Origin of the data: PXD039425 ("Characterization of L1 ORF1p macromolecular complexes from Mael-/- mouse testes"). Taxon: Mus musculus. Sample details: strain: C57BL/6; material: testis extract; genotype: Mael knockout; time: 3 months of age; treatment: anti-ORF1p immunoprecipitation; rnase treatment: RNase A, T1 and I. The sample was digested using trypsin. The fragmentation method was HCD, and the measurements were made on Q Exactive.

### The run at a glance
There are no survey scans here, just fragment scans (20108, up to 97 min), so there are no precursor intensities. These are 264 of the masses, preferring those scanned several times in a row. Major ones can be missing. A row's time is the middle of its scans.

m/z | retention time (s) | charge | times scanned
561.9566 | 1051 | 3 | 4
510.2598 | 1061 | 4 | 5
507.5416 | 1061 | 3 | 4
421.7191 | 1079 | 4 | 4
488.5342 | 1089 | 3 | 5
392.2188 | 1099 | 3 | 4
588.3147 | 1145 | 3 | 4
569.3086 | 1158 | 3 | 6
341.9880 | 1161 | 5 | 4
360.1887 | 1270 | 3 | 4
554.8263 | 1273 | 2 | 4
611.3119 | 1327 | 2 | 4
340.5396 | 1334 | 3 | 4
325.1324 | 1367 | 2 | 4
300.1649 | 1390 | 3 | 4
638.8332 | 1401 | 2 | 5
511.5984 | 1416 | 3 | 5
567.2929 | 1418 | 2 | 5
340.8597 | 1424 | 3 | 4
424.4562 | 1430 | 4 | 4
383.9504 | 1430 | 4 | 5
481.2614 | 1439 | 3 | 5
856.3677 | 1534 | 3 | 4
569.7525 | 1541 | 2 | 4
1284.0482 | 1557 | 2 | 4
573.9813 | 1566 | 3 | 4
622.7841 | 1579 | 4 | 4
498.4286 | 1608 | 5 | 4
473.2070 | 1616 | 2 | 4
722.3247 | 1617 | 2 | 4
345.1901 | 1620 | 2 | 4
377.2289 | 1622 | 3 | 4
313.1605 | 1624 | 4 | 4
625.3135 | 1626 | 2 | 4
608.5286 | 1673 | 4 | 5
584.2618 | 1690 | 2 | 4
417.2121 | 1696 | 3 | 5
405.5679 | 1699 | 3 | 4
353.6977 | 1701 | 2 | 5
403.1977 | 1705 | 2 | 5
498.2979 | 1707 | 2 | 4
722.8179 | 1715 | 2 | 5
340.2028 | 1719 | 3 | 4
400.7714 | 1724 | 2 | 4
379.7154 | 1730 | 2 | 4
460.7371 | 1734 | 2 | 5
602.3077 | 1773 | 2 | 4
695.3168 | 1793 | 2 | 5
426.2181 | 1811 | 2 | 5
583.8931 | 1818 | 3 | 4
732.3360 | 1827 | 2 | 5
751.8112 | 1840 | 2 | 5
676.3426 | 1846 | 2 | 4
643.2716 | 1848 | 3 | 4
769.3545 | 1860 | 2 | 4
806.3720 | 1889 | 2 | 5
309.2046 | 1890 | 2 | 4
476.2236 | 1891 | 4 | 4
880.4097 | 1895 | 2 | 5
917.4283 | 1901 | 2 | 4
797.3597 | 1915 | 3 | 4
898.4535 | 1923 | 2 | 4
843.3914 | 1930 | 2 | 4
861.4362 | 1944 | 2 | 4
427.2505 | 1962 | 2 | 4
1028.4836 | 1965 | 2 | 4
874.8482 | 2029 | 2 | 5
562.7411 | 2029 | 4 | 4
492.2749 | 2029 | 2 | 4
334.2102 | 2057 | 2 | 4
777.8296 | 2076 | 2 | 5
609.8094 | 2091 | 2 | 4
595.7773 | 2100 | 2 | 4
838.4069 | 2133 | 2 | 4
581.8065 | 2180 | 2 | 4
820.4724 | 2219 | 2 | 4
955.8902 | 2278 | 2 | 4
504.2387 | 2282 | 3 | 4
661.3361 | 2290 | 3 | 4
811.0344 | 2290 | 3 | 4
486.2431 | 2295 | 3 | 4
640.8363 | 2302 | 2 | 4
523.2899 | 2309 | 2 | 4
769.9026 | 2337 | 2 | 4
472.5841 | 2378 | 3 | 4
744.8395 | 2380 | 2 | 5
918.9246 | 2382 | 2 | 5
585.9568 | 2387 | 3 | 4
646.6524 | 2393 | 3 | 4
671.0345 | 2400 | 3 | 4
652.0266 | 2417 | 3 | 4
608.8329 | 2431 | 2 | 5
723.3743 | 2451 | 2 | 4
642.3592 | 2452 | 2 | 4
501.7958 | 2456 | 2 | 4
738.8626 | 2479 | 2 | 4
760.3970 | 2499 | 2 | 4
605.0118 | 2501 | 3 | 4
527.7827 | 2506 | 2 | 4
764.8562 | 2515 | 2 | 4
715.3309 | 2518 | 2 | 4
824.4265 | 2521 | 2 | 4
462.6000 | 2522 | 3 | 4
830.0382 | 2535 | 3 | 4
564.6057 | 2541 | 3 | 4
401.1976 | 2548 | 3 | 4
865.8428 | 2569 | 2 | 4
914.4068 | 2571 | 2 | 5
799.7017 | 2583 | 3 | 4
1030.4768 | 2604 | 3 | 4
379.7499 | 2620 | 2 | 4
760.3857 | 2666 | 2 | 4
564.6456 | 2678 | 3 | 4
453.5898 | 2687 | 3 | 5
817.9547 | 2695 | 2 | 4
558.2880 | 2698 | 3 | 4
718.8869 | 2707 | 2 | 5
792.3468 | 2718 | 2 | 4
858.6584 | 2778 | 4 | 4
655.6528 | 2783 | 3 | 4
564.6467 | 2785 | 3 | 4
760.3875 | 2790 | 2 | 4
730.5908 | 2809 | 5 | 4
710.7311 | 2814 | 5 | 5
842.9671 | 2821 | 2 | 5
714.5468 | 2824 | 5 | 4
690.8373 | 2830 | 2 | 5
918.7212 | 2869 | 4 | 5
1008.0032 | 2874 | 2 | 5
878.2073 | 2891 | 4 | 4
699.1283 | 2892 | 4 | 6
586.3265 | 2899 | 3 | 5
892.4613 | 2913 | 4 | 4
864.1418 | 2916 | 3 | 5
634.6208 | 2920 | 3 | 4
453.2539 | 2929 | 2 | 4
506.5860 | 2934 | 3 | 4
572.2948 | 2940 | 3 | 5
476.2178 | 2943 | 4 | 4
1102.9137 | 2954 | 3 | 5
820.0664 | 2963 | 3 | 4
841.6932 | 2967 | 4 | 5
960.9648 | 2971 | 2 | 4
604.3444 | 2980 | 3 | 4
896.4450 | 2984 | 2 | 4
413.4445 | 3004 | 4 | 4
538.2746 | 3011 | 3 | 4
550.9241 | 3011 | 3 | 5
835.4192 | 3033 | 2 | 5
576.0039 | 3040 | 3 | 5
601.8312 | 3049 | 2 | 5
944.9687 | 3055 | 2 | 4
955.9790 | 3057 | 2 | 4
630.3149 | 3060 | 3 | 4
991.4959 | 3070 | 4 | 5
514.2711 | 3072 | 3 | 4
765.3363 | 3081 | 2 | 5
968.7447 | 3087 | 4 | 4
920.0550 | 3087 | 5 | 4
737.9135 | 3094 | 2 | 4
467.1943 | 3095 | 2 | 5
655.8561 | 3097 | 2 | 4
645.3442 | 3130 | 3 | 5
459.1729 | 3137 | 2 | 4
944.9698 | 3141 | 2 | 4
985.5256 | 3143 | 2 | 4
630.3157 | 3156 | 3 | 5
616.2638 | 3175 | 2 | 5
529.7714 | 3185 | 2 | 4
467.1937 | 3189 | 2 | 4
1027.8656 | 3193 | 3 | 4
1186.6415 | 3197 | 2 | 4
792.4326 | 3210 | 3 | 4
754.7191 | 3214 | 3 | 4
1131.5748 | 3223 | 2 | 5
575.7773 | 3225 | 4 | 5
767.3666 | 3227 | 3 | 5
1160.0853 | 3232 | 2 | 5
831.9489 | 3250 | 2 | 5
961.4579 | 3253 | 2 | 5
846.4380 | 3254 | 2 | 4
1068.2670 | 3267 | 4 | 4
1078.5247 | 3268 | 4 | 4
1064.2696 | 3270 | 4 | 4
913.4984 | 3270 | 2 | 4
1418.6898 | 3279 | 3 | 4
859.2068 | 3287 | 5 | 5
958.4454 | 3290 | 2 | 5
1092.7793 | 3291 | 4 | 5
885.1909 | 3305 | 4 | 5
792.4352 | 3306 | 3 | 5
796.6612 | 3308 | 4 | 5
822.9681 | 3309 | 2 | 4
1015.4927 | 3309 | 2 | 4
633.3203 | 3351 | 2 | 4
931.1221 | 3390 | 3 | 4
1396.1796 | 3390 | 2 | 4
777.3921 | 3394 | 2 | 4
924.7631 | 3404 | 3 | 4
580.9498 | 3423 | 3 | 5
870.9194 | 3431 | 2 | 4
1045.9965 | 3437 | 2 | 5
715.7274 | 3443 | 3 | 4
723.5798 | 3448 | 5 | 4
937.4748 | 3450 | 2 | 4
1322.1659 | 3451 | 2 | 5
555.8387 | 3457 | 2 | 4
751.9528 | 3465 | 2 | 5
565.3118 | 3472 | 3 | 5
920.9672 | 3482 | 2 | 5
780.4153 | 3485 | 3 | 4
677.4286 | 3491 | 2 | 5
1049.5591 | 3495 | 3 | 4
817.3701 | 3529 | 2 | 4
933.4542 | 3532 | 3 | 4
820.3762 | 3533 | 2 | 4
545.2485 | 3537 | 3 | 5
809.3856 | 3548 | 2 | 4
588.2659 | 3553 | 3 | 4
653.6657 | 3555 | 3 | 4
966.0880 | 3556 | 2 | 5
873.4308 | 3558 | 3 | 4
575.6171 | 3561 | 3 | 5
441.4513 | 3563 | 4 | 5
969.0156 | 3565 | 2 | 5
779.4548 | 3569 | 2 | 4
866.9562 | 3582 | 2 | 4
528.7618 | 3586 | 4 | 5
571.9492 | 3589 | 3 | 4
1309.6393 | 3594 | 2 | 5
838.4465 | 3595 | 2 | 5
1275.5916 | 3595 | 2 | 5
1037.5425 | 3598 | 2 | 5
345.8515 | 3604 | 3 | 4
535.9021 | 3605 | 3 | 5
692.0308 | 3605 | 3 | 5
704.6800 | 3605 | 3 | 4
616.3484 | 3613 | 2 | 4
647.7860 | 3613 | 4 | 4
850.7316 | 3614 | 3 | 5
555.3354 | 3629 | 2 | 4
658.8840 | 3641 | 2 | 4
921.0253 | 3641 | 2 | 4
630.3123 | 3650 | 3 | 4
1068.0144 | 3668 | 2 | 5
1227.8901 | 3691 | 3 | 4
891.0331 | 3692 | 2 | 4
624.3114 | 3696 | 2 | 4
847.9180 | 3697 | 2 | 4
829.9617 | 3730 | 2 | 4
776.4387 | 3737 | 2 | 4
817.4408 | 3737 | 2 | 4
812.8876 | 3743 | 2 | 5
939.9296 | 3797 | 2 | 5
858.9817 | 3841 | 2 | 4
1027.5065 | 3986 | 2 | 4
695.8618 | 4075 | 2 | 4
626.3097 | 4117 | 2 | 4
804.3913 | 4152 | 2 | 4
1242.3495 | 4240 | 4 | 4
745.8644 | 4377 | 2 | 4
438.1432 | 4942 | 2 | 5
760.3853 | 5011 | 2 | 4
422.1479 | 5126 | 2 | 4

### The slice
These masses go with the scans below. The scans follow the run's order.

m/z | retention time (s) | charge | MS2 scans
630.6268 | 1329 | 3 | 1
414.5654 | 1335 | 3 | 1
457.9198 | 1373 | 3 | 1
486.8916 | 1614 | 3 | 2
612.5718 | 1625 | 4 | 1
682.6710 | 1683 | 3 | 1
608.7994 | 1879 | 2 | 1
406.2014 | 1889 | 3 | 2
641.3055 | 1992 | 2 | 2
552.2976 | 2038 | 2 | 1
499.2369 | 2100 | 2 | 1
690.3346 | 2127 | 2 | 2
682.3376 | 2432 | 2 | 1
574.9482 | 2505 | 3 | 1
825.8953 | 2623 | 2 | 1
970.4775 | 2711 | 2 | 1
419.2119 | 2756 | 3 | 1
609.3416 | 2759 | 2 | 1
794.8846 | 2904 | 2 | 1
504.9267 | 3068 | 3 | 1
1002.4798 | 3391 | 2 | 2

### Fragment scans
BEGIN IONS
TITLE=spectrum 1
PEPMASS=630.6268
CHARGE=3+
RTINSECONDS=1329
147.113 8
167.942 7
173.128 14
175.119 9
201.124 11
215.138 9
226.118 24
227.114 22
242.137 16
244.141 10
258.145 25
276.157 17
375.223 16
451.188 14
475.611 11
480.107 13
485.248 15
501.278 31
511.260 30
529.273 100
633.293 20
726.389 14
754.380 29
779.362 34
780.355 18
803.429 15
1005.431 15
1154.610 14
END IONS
Plausible peptides:
#1 SRSPTPQNQDGDTMVEK | confident, 99%
Annotated peaks:
- y1, 147.113
- y2, 276.157
- y3, 375.223
- y7, 779.362
- y14 2+, 780.355
- b2, 244.141
- b5, 529.273
- b7, 754.380
- y2-H2O, 258.145
- y9-NH3, 1005.431
- b2-NH3, 227.114
- b5-H2O, 511.260
- a5, 501.278
- a7, 726.389
- internal PQ, 226.118

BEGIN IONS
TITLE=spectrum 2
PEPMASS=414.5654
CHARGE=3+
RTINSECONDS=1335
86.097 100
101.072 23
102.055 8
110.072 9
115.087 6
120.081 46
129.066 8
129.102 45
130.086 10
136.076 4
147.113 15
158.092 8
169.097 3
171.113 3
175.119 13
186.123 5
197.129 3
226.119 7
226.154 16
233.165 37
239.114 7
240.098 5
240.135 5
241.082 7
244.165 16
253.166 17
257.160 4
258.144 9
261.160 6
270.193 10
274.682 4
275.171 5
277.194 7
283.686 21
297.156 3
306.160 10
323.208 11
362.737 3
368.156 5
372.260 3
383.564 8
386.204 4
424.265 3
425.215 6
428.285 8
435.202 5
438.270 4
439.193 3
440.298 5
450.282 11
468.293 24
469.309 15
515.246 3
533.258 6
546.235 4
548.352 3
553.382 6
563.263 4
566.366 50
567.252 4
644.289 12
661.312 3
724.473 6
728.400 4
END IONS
Plausible peptides:
#1 LRPTLQEEQK | confident, 99%
Annotated peaks:
- y1, 147.113
- y2, 275.171
- y4, 533.258
- y5, 661.312
- b2, 270.193
- b4, 468.293
- y1-H2O, 129.102
- y1-NH3, 130.086
- y2-H2O, 257.160
- y2-NH3, 258.144
- y3-H2O, 386.204
- y4-H2O, 515.246
- y5-NH3, 644.289
- b2-NH3, 253.166
- b3-H2O 2+, 175.119
- b4-H2O, 450.282
- a4, 440.298
- imm(L/I), 86.097
- imm(Q), 101.072
- imm(E), 102.055
Likely interfering peptide: THEAQIQEMR (3+), giving b2 239.114, y2 306.160, b3 368.156, y3 435.202, b4 439.193, y4 563.263, b5 567.252

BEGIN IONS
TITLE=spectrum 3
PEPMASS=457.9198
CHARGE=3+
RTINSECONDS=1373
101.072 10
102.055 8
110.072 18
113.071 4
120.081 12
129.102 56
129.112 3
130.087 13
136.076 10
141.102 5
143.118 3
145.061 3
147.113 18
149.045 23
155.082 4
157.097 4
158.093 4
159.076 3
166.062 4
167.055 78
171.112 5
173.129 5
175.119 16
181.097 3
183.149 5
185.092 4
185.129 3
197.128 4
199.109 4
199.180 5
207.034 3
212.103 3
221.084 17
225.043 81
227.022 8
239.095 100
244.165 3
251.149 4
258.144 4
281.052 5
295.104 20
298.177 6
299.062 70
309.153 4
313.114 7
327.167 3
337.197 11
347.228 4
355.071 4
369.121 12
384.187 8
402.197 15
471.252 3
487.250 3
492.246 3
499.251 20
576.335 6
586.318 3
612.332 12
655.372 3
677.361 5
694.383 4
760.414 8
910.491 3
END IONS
Plausible peptides:
#1 KSGEPLSPTQTVK | confident, 99%
Annotated peaks:
- y1, 147.113
- y3, 347.228
- y5, 576.335
- y6 2+, 337.197
- y7, 760.414
- b4, 402.197
- b5, 499.251
- b6, 612.332
- y1-H2O, 129.102
- y1-NH3, 130.087
- y6-H2O, 655.372
- b2-NH3, 199.109
- b4-H2O, 384.187
- a5, 471.252
- imm(Q), 101.072
- imm(E), 102.055

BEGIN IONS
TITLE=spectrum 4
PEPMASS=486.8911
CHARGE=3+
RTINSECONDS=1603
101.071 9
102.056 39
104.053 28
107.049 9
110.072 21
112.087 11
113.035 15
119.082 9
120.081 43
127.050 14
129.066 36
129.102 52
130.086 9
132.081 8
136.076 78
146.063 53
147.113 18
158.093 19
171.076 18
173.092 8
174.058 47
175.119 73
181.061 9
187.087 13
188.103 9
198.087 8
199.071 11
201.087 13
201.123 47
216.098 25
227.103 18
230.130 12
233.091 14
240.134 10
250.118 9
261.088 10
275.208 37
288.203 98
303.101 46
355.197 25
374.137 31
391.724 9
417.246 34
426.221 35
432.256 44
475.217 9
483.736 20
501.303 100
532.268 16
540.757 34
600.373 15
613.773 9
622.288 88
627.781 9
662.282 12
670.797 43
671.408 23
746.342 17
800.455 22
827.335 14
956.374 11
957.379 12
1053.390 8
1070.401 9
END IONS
Plausible peptides:
#1 TNYNDRYDEIR | confident, 99%
Annotated peaks:
- y1, 175.119
- y2, 288.203
- y3, 417.246
- y4, 532.268
- y6 2+, 426.221
- y7 2+, 483.736
- y8 2+, 540.757
- y9 2+, 622.288
- b2, 216.098
- y1-NH3, 158.093
- y9-NH3 2+, 613.773
- y10-NH3 2+, 670.797
- b2-H2O, 198.087
- b2-NH3, 199.071
- a2, 188.103
- imm(E), 102.056
- imm(R-NH3), 112.087
- imm(Y), 136.076

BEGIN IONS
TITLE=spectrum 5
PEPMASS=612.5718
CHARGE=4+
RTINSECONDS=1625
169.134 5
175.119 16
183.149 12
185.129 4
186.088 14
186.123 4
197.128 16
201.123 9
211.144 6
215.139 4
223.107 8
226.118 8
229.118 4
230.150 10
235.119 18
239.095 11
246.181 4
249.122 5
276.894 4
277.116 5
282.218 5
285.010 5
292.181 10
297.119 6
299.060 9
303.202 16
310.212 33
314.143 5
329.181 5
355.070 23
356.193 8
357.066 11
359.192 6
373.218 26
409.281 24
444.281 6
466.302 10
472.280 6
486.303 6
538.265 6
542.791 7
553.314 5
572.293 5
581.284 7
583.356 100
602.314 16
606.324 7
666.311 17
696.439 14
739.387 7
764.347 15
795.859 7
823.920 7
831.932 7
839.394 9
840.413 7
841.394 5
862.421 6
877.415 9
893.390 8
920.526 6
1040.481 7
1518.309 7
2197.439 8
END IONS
Plausible peptides:
#1 TKEIGQQGQENADKSHIPLPTR | confident, 99%
Annotated peaks:
- y1, 175.119
- y3, 373.218
- y4, 486.303
- y5, 583.356
- y5 2+, 292.181
- y6, 696.439
- y8, 920.526
- y13 2+, 739.387
- y15 2+, 831.932
- b2, 230.150
- b3, 359.192
- b4, 472.280
- b6 2+, 329.181
- y3-NH3, 356.193
- a4, 444.281
- internal GQQ, 314.143

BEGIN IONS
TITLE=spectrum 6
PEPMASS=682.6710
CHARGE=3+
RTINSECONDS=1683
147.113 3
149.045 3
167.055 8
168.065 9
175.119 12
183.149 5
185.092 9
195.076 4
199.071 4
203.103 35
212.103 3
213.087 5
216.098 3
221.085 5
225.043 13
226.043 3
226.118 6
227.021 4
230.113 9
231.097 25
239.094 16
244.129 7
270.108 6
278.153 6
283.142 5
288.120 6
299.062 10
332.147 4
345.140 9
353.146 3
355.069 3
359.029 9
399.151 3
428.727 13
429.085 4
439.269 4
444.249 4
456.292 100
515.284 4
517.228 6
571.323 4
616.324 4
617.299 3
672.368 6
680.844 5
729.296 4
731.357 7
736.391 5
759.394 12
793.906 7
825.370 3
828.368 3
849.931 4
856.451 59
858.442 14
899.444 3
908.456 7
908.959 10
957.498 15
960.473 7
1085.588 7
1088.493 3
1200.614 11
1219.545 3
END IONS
Plausible peptides:
#1 TETQDTAVDKTPSTDPALR | confident, 99%
Annotated peaks:
- y1, 175.119
- y4, 456.292
- y5, 571.323
- y6, 672.368
- y7, 759.394
- y8, 856.451
- y8 2+, 428.727
- y9, 957.498
- y10, 1085.588
- y11, 1200.614
- y14 2+, 736.391
- y15 2+, 793.906
- y17 2+, 908.456
- b2, 231.097
- b3, 332.147
- y4-NH3, 439.269
- y17-H2O 2+, 899.444
- b2-H2O, 213.087
- b7-H2O, 729.296
- b8-H2O, 828.368
- a2, 203.103
- internal PS, 185.092
- internal TQ-H2O, 212.103
- internal TQ, 230.113
- internal DK, 244.129
- internal DTA-H2O, 270.108
- internal DTA, 288.120
- internal TQD, 345.140
- y17 2+ isotope, 908.959

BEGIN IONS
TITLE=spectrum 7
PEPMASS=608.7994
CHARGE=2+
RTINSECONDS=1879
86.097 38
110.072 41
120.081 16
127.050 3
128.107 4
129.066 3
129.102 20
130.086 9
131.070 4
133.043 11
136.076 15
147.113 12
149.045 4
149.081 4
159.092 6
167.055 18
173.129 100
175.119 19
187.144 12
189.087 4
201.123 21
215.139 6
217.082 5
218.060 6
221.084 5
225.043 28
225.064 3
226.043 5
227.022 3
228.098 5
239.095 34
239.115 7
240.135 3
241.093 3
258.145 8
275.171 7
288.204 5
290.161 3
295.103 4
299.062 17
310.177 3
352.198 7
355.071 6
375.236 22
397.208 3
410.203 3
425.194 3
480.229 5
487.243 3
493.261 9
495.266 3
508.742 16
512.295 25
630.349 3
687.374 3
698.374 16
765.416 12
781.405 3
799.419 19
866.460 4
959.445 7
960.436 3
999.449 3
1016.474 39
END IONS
Plausible peptides:
#1 SLGC[Carbamidomethyl]TWHSLR | confident, 99%
Annotated peaks:
- y1, 175.119
- y2, 288.204
- y3, 375.236
- y4, 512.295
- y5, 698.374
- y6, 799.419
- y7, 959.445
- y7 2+, 480.229
- y8, 1016.474
- y8 2+, 508.742
- b2, 201.123
- b3, 258.145
- y4-NH3, 495.266
- y6-H2O, 781.405
- y8-NH3, 999.449
- b3-H2O, 240.135
- a2, 173.129
- internal GC[Carbamidomethyl], 218.060
- internal TWH, 425.194
- imm(L/I), 86.097
- imm(H), 110.072
- imm(C(cam)), 133.043
- imm(W), 159.092

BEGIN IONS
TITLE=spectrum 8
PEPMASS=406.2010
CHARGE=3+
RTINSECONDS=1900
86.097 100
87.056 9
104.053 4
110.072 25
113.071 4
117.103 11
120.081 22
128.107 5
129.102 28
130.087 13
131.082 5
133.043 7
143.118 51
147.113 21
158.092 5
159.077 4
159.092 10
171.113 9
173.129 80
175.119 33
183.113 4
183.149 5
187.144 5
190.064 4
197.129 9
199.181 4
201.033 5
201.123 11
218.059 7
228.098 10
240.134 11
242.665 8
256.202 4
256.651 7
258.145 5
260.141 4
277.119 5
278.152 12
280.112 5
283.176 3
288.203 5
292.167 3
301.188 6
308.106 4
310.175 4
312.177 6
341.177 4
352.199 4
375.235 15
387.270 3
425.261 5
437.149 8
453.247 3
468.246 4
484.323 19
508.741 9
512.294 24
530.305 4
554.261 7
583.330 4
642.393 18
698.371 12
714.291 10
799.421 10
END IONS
The same neutral mass as scan 7, at another charge and at about the same time. The peaks in common include that scan's b3, y1, y2, y3, y4, y5, y6 and y8 2+.
Plausible peptides:
#1 SLGC[Carbamidomethyl]TWHSLR | confident, 99%
Annotated peaks:
- y1, 175.119
- y2, 288.203
- y3, 375.235
- y4, 512.294
- y4 2+, 256.651
- y5, 698.371
- y6, 799.421
- y8 2+, 508.741
- b2, 201.123
- b3, 258.145
- y1-NH3, 158.092
- y5-NH3 2+, 341.177
- b2-H2O, 183.113
- b3-H2O, 240.134
- a2, 173.129
- internal LG-CO, 143.118
- internal LG, 171.113
- internal GC[Carbamidomethyl]-CO, 190.064
- internal GC[Carbamidomethyl], 218.059
- imm(L/I), 86.097
- imm(H), 110.072
- imm(C(cam)), 133.043
- imm(W), 159.092

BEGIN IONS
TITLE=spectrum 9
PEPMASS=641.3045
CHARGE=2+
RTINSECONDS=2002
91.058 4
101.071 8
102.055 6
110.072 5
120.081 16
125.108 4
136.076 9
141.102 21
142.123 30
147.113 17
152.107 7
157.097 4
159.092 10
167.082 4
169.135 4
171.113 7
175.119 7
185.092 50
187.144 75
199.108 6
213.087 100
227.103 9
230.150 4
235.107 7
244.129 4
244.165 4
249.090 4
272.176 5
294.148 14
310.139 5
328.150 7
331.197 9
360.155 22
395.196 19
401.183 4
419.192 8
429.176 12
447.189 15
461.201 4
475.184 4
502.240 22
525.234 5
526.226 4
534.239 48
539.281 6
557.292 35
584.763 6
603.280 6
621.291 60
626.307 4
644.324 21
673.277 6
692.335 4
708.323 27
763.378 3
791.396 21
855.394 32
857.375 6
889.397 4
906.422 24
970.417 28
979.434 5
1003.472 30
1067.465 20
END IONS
Plausible peptides:
#1 ITPDFSPETM[Oxidation]K | confident, 99%
Annotated peaks:
- y1, 147.113
- y2, 294.148
- y3, 395.196
- y5, 621.291
- y6, 708.323
- y7, 855.394
- y8, 970.417
- y9, 1067.465
- y9 2+, 534.239
- y10 2+, 584.763
- y2-CH4SO, 230.150
- y3-CH4SO, 331.197
- y5-CH4SO, 557.292
- y5-H2O, 603.280
- y6-CH4SO, 644.324
- y7-CH4SO, 791.396
- y7-H2O 2+, 419.192
- y8-CH4SO, 906.422
- y9-CH4SO, 1003.472
- y9-CH4SO 2+, 502.240
- y9-H2O 2+, 525.234
- a2, 187.144
- internal PET-H2O, 310.139
- internal PET, 328.150
- internal PDF, 360.155
- internal PDFS, 447.189
- internal TPDF, 461.201
- internal PETM[Oxidation], 475.184
- imm(E), 102.055
- imm(F), 120.081

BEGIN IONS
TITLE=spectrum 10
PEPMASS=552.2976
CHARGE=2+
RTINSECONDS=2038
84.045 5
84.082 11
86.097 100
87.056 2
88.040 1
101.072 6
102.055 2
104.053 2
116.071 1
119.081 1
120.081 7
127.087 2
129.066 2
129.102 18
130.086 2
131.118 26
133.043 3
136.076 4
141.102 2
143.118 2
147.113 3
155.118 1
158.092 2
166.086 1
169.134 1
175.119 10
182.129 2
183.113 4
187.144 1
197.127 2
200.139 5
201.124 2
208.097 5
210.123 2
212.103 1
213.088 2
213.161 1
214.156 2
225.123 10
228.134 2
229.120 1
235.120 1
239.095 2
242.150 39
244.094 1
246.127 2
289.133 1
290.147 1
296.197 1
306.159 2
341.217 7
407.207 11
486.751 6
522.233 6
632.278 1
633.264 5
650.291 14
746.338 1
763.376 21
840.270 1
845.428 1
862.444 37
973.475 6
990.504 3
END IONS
Plausible peptides:
#1 IQVIQDTMR | confident, 99%
Annotated peaks:
- y1, 175.119
- y2, 306.159
- y3, 407.207
- y4, 522.233
- y5, 650.291
- y6, 763.376
- y7, 862.444
- y8, 990.504
- b2, 242.150
- b3, 341.217
- y1-NH3, 158.092
- y2-NH3, 289.133
- y5-H2O, 632.278
- y5-NH3, 633.264
- y8-NH3, 973.475
- y8-H2O 2+, 486.751
- b2-NH3, 225.123
- a2, 214.156
- internal QV-CO, 200.139
- internal VI, 213.161
- internal QV, 228.134
- internal QD, 244.094
- imm(Q-NH3), 84.045
- imm(L/I), 86.097
- imm(D), 88.040
- imm(Q), 101.072
- imm(M), 104.053

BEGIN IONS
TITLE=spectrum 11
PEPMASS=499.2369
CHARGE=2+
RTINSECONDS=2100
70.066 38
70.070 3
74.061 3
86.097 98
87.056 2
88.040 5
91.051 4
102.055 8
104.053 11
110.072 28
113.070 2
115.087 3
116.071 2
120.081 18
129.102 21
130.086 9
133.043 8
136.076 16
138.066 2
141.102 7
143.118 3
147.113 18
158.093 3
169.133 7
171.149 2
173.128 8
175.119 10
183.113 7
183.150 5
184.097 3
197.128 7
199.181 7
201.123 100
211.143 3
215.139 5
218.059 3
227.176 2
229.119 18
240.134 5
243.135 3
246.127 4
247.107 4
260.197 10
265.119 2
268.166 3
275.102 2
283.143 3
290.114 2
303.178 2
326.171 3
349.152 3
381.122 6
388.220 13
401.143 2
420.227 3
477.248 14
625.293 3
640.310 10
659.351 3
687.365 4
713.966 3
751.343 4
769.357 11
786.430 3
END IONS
Plausible peptides:
#1 DLEYGC[Carbamidomethyl]LK | confident, 99%
Annotated peaks:
- y1, 147.113
- y2, 260.197
- y3, 420.227
- y4, 477.248
- y5, 640.310
- y6, 769.357
- b2, 229.119
- y1-H2O, 129.102
- y1-NH3, 130.086
- y6-H2O, 751.343
- a1, 88.040
- a2, 201.123
- internal LE-CO, 215.139
- internal GC[Carbamidomethyl], 218.059
- internal LE, 243.135
- internal YGC[Carbamidomethyl], 381.122
- imm(L/I), 86.097
- imm(E), 102.055
- imm(C(cam)), 133.043
- imm(Y), 136.076

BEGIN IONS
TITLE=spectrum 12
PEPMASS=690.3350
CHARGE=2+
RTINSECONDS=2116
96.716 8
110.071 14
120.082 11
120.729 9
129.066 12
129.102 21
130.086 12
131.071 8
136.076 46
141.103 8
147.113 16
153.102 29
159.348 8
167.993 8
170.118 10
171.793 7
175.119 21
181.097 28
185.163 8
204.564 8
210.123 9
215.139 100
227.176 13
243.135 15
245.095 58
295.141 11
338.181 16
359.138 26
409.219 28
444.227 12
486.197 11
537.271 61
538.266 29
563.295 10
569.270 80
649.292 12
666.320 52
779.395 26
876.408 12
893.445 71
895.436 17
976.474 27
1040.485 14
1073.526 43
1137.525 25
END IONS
Plausible peptides:
#1 EIPM[Oxidation]NIQEAYR | confident, 99%
Annotated peaks:
- y1, 175.119
- y2, 338.181
- y3, 409.219
- y4, 538.266
- y5, 666.320
- y6, 779.395
- y7, 893.445
- y8, 1040.485
- y9, 1137.525
- y9 2+, 569.270
- b2, 243.135
- y5-NH3, 649.292
- y7-NH3, 876.408
- y9-CH4SO 2+, 537.271
- a2, 215.139
- internal PM[Oxidation], 245.095
- internal PM[Oxidation]N, 359.138
- imm(Y), 136.076

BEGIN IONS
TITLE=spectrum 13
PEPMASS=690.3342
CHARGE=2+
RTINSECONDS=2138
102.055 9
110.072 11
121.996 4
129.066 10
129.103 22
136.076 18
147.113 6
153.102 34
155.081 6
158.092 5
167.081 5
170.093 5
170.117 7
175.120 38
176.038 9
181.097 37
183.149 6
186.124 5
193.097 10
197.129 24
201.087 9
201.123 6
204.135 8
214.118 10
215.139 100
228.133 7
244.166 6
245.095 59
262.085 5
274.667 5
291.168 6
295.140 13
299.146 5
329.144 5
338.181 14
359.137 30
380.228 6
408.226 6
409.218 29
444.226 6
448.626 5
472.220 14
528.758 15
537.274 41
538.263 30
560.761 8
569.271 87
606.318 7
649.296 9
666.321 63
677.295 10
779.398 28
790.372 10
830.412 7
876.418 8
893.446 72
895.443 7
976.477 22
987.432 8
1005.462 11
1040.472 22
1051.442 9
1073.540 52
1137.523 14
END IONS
Same precursor as scan 12 and at about the same time. Recurring here: that scan's y3, y4, y5, y6, y7, y8, y9 and y9 2+.
Plausible peptides:
#1 EIPM[Oxidation]NIQEAYR | confident, 99%
Annotated peaks:
- y1, 175.120
- y2, 338.181
- y3, 409.218
- y4, 538.263
- y5, 666.321
- y6, 779.398
- y7, 893.446
- y8, 1040.472
- y9, 1137.523
- y9 2+, 569.271
- y1-NH3, 158.092
- y5-NH3, 649.296
- y7-NH3, 876.418
- y8-CH4SO, 976.477
- y9-CH4SO, 1073.540
- y9-CH4SO 2+, 537.274
- y9-NH3 2+, 560.761
- a1, 102.055
- a2, 215.139
- internal EA, 201.087
- internal NI, 228.133
- internal PM[Oxidation], 245.095
- internal M[Oxidation]N, 262.085
- internal QEA, 329.144
- internal PM[Oxidation]N, 359.137
- internal IPM[Oxidation]N, 472.220
- imm(Y), 136.076

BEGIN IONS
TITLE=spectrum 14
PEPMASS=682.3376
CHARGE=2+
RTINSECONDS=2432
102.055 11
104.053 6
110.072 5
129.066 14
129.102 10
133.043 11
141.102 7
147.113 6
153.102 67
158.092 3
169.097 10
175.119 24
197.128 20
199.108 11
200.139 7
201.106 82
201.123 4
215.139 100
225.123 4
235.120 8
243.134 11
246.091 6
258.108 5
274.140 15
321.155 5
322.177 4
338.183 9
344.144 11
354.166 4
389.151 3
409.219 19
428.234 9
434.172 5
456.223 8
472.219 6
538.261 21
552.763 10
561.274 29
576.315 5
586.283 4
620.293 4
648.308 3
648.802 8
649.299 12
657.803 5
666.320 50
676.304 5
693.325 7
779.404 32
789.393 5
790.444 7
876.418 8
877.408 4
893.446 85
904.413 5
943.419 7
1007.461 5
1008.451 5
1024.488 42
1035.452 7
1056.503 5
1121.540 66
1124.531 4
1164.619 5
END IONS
Compared with scan 13, this peptide measures about 15.99 Da lighter. Shared peaks include that scan's y1, y2, y3, y4, y5, y6 and y7. Shifted by that mass, divided by the ion's charge: scan 13's y8 to 1024.488, y9 to 1121.540, y9 2+ to 561.274.
Plausible peptides:
#1 EIPMNIQEAYR | confident, 99%
Annotated peaks:
- y1, 175.119
- y2, 338.183
- y3, 409.219
- y4, 538.261
- y5, 666.320
- y6, 779.404
- y7, 893.446
- y8, 1024.488
- y9, 1121.540
- y9 2+, 561.274
- b2, 243.134
- y1-NH3, 158.092
- y2-NH3, 321.155
- y5-H2O, 648.308
- y5-NH3, 649.299
- y7-NH3, 876.418
- y8-NH3, 1007.461
- y9-NH3 2+, 552.763
- b2-H2O, 225.123
- b3-H2O, 322.177
- a1, 102.055
- a2, 215.139
- internal MN, 246.091
- internal QE, 258.108
- imm(M), 104.053

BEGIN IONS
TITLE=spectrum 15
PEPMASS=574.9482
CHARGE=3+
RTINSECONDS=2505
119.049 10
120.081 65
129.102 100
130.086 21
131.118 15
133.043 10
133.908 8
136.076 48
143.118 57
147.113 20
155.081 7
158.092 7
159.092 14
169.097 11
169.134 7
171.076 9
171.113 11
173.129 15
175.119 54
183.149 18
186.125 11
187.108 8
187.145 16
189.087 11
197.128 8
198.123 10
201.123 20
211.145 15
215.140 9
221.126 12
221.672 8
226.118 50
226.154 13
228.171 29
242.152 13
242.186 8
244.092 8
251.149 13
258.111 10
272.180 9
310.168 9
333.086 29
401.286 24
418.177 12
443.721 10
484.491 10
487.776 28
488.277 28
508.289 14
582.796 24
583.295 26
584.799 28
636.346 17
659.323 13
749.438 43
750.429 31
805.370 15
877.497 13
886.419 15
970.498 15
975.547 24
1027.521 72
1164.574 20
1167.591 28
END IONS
Plausible peptides:
#1 IC[Carbamidomethyl]GDIHGQYYDLLR | probable, 85%
Annotated peaks:
- y1, 175.119
- y3, 401.286
- y7, 970.498
- y8, 1027.521
- y9, 1164.574
- y9 2+, 582.796
- y13 2+, 805.370
- y1-NH3, 158.092
- internal C[Carbamidomethyl]GD, 333.086
- imm(C(cam)), 133.043
- imm(Y), 136.076
- y9 2+ isotope, 583.295

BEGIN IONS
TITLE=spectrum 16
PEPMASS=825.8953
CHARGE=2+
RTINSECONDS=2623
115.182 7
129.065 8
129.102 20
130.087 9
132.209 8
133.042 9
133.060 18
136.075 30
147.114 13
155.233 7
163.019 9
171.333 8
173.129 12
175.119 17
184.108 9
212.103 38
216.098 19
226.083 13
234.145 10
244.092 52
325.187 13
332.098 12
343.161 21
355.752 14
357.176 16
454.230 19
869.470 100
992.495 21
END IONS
Plausible peptides: unidentified

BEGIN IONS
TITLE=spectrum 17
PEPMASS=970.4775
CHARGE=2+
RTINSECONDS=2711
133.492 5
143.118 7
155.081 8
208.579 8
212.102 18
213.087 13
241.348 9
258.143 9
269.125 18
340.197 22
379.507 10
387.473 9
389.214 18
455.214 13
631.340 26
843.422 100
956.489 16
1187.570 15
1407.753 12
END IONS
Plausible peptides:
#1 GPNVSGLQC[Carbamidomethyl]AIPDLENQK | probable, 90%
Annotated peaks:
- y3, 389.214
- y5, 631.340
- y7, 843.422
- y10, 1187.570
- b2, 155.081
- b3, 269.125
- y2-NH3, 258.143
- internal PN, 212.102
- internal PD, 213.087
- internal PDLE, 455.214

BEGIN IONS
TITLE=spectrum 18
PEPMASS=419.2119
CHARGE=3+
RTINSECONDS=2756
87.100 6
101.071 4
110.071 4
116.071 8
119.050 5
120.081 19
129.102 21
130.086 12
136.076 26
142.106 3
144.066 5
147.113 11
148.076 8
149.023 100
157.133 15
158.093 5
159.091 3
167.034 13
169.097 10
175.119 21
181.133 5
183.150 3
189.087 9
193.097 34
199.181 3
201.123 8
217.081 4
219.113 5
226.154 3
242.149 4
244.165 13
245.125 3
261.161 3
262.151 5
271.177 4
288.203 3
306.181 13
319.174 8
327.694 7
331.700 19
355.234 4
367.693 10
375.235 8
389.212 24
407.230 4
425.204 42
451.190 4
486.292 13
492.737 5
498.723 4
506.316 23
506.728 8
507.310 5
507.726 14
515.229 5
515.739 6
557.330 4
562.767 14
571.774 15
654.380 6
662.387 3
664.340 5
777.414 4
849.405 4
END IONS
Plausible peptides:
#1 IIQLLDDYPK with a calcium ion in place of two protons (+37.947 Da) (unlocalised) | likely, 75%
Annotated peaks:
- y1, 147.113
- y2, 244.165
- y3, 407.230
- y8 2+, 515.229
- y9 2+, 571.774
- b3, 355.234
- b7, 849.405
- y1-H2O, 129.102
- y1-NH3, 130.086
- y2-H2O, 226.154
- y9-H2O 2+, 562.767
- a2, 199.181
- imm(Q), 101.071
- imm(Y), 136.076

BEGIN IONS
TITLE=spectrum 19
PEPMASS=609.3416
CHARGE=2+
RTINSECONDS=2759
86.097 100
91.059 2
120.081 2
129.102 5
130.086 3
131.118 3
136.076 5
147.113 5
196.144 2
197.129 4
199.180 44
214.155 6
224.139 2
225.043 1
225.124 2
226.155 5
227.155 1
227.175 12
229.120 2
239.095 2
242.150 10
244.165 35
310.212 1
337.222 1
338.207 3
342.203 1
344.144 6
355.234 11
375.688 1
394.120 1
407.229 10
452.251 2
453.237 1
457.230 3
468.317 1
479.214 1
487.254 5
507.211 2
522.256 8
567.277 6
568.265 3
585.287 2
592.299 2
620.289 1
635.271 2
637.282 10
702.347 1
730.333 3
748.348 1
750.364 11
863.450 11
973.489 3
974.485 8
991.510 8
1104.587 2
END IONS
Plausible peptides:
#1 IIQLLDDYPK | confident, 99%
Annotated peaks:
- y1, 147.113
- y2, 244.165
- y3, 407.229
- y4, 522.256
- y5, 637.282
- y6, 750.364
- y6 2+, 375.688
- y7, 863.450
- y8, 991.510
- y9, 1104.587
- b2, 227.175
- b3, 355.234
- b4, 468.317
- y1-H2O, 129.102
- y1-NH3, 130.086
- y2-H2O, 226.155
- y8-H2O, 973.489
- y8-NH3, 974.485
- y8-H2O 2+, 487.254
- b3-H2O, 337.222
- b3-NH3, 338.207
- a2, 199.180
- internal IQ-CO, 214.155
- internal LD, 229.120
- internal IQ, 242.150
- internal LLD, 342.203
- internal LDD, 344.144
- internal LLDD, 457.230
- internal LDDY, 507.211
- imm(L/I), 86.097
- imm(Y), 136.076

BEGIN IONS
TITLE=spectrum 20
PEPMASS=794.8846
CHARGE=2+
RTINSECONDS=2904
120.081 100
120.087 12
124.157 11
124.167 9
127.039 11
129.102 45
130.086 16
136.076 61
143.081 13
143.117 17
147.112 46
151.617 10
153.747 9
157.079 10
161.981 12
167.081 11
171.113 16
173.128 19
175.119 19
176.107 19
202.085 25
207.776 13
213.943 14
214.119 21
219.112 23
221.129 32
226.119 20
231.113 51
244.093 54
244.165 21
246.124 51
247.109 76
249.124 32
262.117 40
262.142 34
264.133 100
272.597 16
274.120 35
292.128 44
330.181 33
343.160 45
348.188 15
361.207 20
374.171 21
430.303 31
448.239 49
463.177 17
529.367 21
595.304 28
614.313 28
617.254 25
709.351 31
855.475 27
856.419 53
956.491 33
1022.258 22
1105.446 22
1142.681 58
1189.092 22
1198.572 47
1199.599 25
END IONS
Plausible peptides:
#1 QYVNEVFNFSVDK | confident, 99%
Annotated peaks:
- y1, 147.112
- y2, 262.142
- y3, 361.207
- y4, 448.239
- y5, 595.304
- y6, 709.351
- y7, 856.419
- y10, 1198.572
- b2, 292.128
- y1-H2O, 129.102
- y1-NH3, 130.086
- b2-H2O, 274.120
- b3-NH3, 374.171
- b5-NH3, 617.254
- a2, 264.133
- internal VNE, 343.160
- imm(F), 120.081
- imm(Y), 136.076

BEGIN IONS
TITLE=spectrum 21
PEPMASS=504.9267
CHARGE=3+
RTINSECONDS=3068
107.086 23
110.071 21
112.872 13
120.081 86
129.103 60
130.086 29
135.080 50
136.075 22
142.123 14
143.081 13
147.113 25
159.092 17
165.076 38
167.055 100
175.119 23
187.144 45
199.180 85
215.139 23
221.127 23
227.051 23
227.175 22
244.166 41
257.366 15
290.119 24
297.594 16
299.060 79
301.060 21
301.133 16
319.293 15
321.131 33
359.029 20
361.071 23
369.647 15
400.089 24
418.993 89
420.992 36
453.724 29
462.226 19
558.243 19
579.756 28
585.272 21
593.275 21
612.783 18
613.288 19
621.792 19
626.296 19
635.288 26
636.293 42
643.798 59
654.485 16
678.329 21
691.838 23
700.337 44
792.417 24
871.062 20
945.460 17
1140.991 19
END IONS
Plausible peptides:
#1 ILTFDQLALESPK + a calcium ion in place of two protons (+37.947 Da) (site open) | probable, 90%
Annotated peaks:
- y1, 147.113
- y2, 244.166
- y8 2+, 462.226
- y10 2+, 593.275
- y11 2+, 643.798
- y12 2+, 700.337
- b2, 227.175
- y1-H2O, 129.103
- y1-NH3, 130.086
- y11-NH3 2+, 635.288
- a2, 199.180
- imm(F), 120.081

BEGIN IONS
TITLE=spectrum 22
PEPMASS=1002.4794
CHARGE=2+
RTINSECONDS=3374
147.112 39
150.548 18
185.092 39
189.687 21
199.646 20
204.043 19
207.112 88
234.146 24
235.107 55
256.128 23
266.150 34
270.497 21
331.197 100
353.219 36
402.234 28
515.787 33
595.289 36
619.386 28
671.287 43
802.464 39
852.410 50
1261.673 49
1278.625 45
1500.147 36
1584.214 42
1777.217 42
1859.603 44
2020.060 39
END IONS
Plausible peptides:
#1 SFVNFMAQQVFSESAPSK | probable, 90%
Annotated peaks:
- y1, 147.112
- y2, 234.146
- y3, 331.197
- y4, 402.234
- y8, 852.410
- y12, 1278.625
- b2, 235.107
- b5, 595.289
- a2, 207.112
- internal PS, 185.092
- internal SAP, 256.128

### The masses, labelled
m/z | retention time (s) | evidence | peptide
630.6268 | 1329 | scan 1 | SRSPTPQNQDGDTMVEK
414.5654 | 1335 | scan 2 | LRPTLQEEQK
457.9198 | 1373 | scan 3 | KSGEPLSPTQTVK
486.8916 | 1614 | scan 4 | TNYNDRYDEIR
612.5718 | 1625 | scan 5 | TKEIGQQGQENADKSHIPLPTR
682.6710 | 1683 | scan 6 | TETQDTAVDKTPSTDPALR
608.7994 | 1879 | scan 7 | SLGC[Carbamidomethyl]TWHSLR
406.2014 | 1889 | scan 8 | SLGC[Carbamidomethyl]TWHSLR
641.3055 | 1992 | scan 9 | ITPDFSPETM[Oxidation]K
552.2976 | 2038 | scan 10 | IQVIQDTMR
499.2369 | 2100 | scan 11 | DLEYGC[Carbamidomethyl]LK
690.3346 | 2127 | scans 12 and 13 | EIPM[Oxidation]NIQEAYR
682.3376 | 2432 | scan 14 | EIPMNIQEAYR
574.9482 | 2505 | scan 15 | IC[Carbamidomethyl]GDIHGQYYDLLR
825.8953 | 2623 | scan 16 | unknown
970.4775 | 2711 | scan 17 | GPNVSGLQC[Carbamidomethyl]AIPDLENQK
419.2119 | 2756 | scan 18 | IIQLLDDYPK with a calcium ion in place of two protons (+37.947 Da) (unlocalised) (uncertain)
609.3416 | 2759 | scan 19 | IIQLLDDYPK
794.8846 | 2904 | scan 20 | QYVNEVFNFSVDK
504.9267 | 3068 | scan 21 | ILTFDQLALESPK with a calcium ion in place of two protons (+37.947 Da); the site is not settled
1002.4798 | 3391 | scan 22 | SFVNFMAQQVFSESAPSK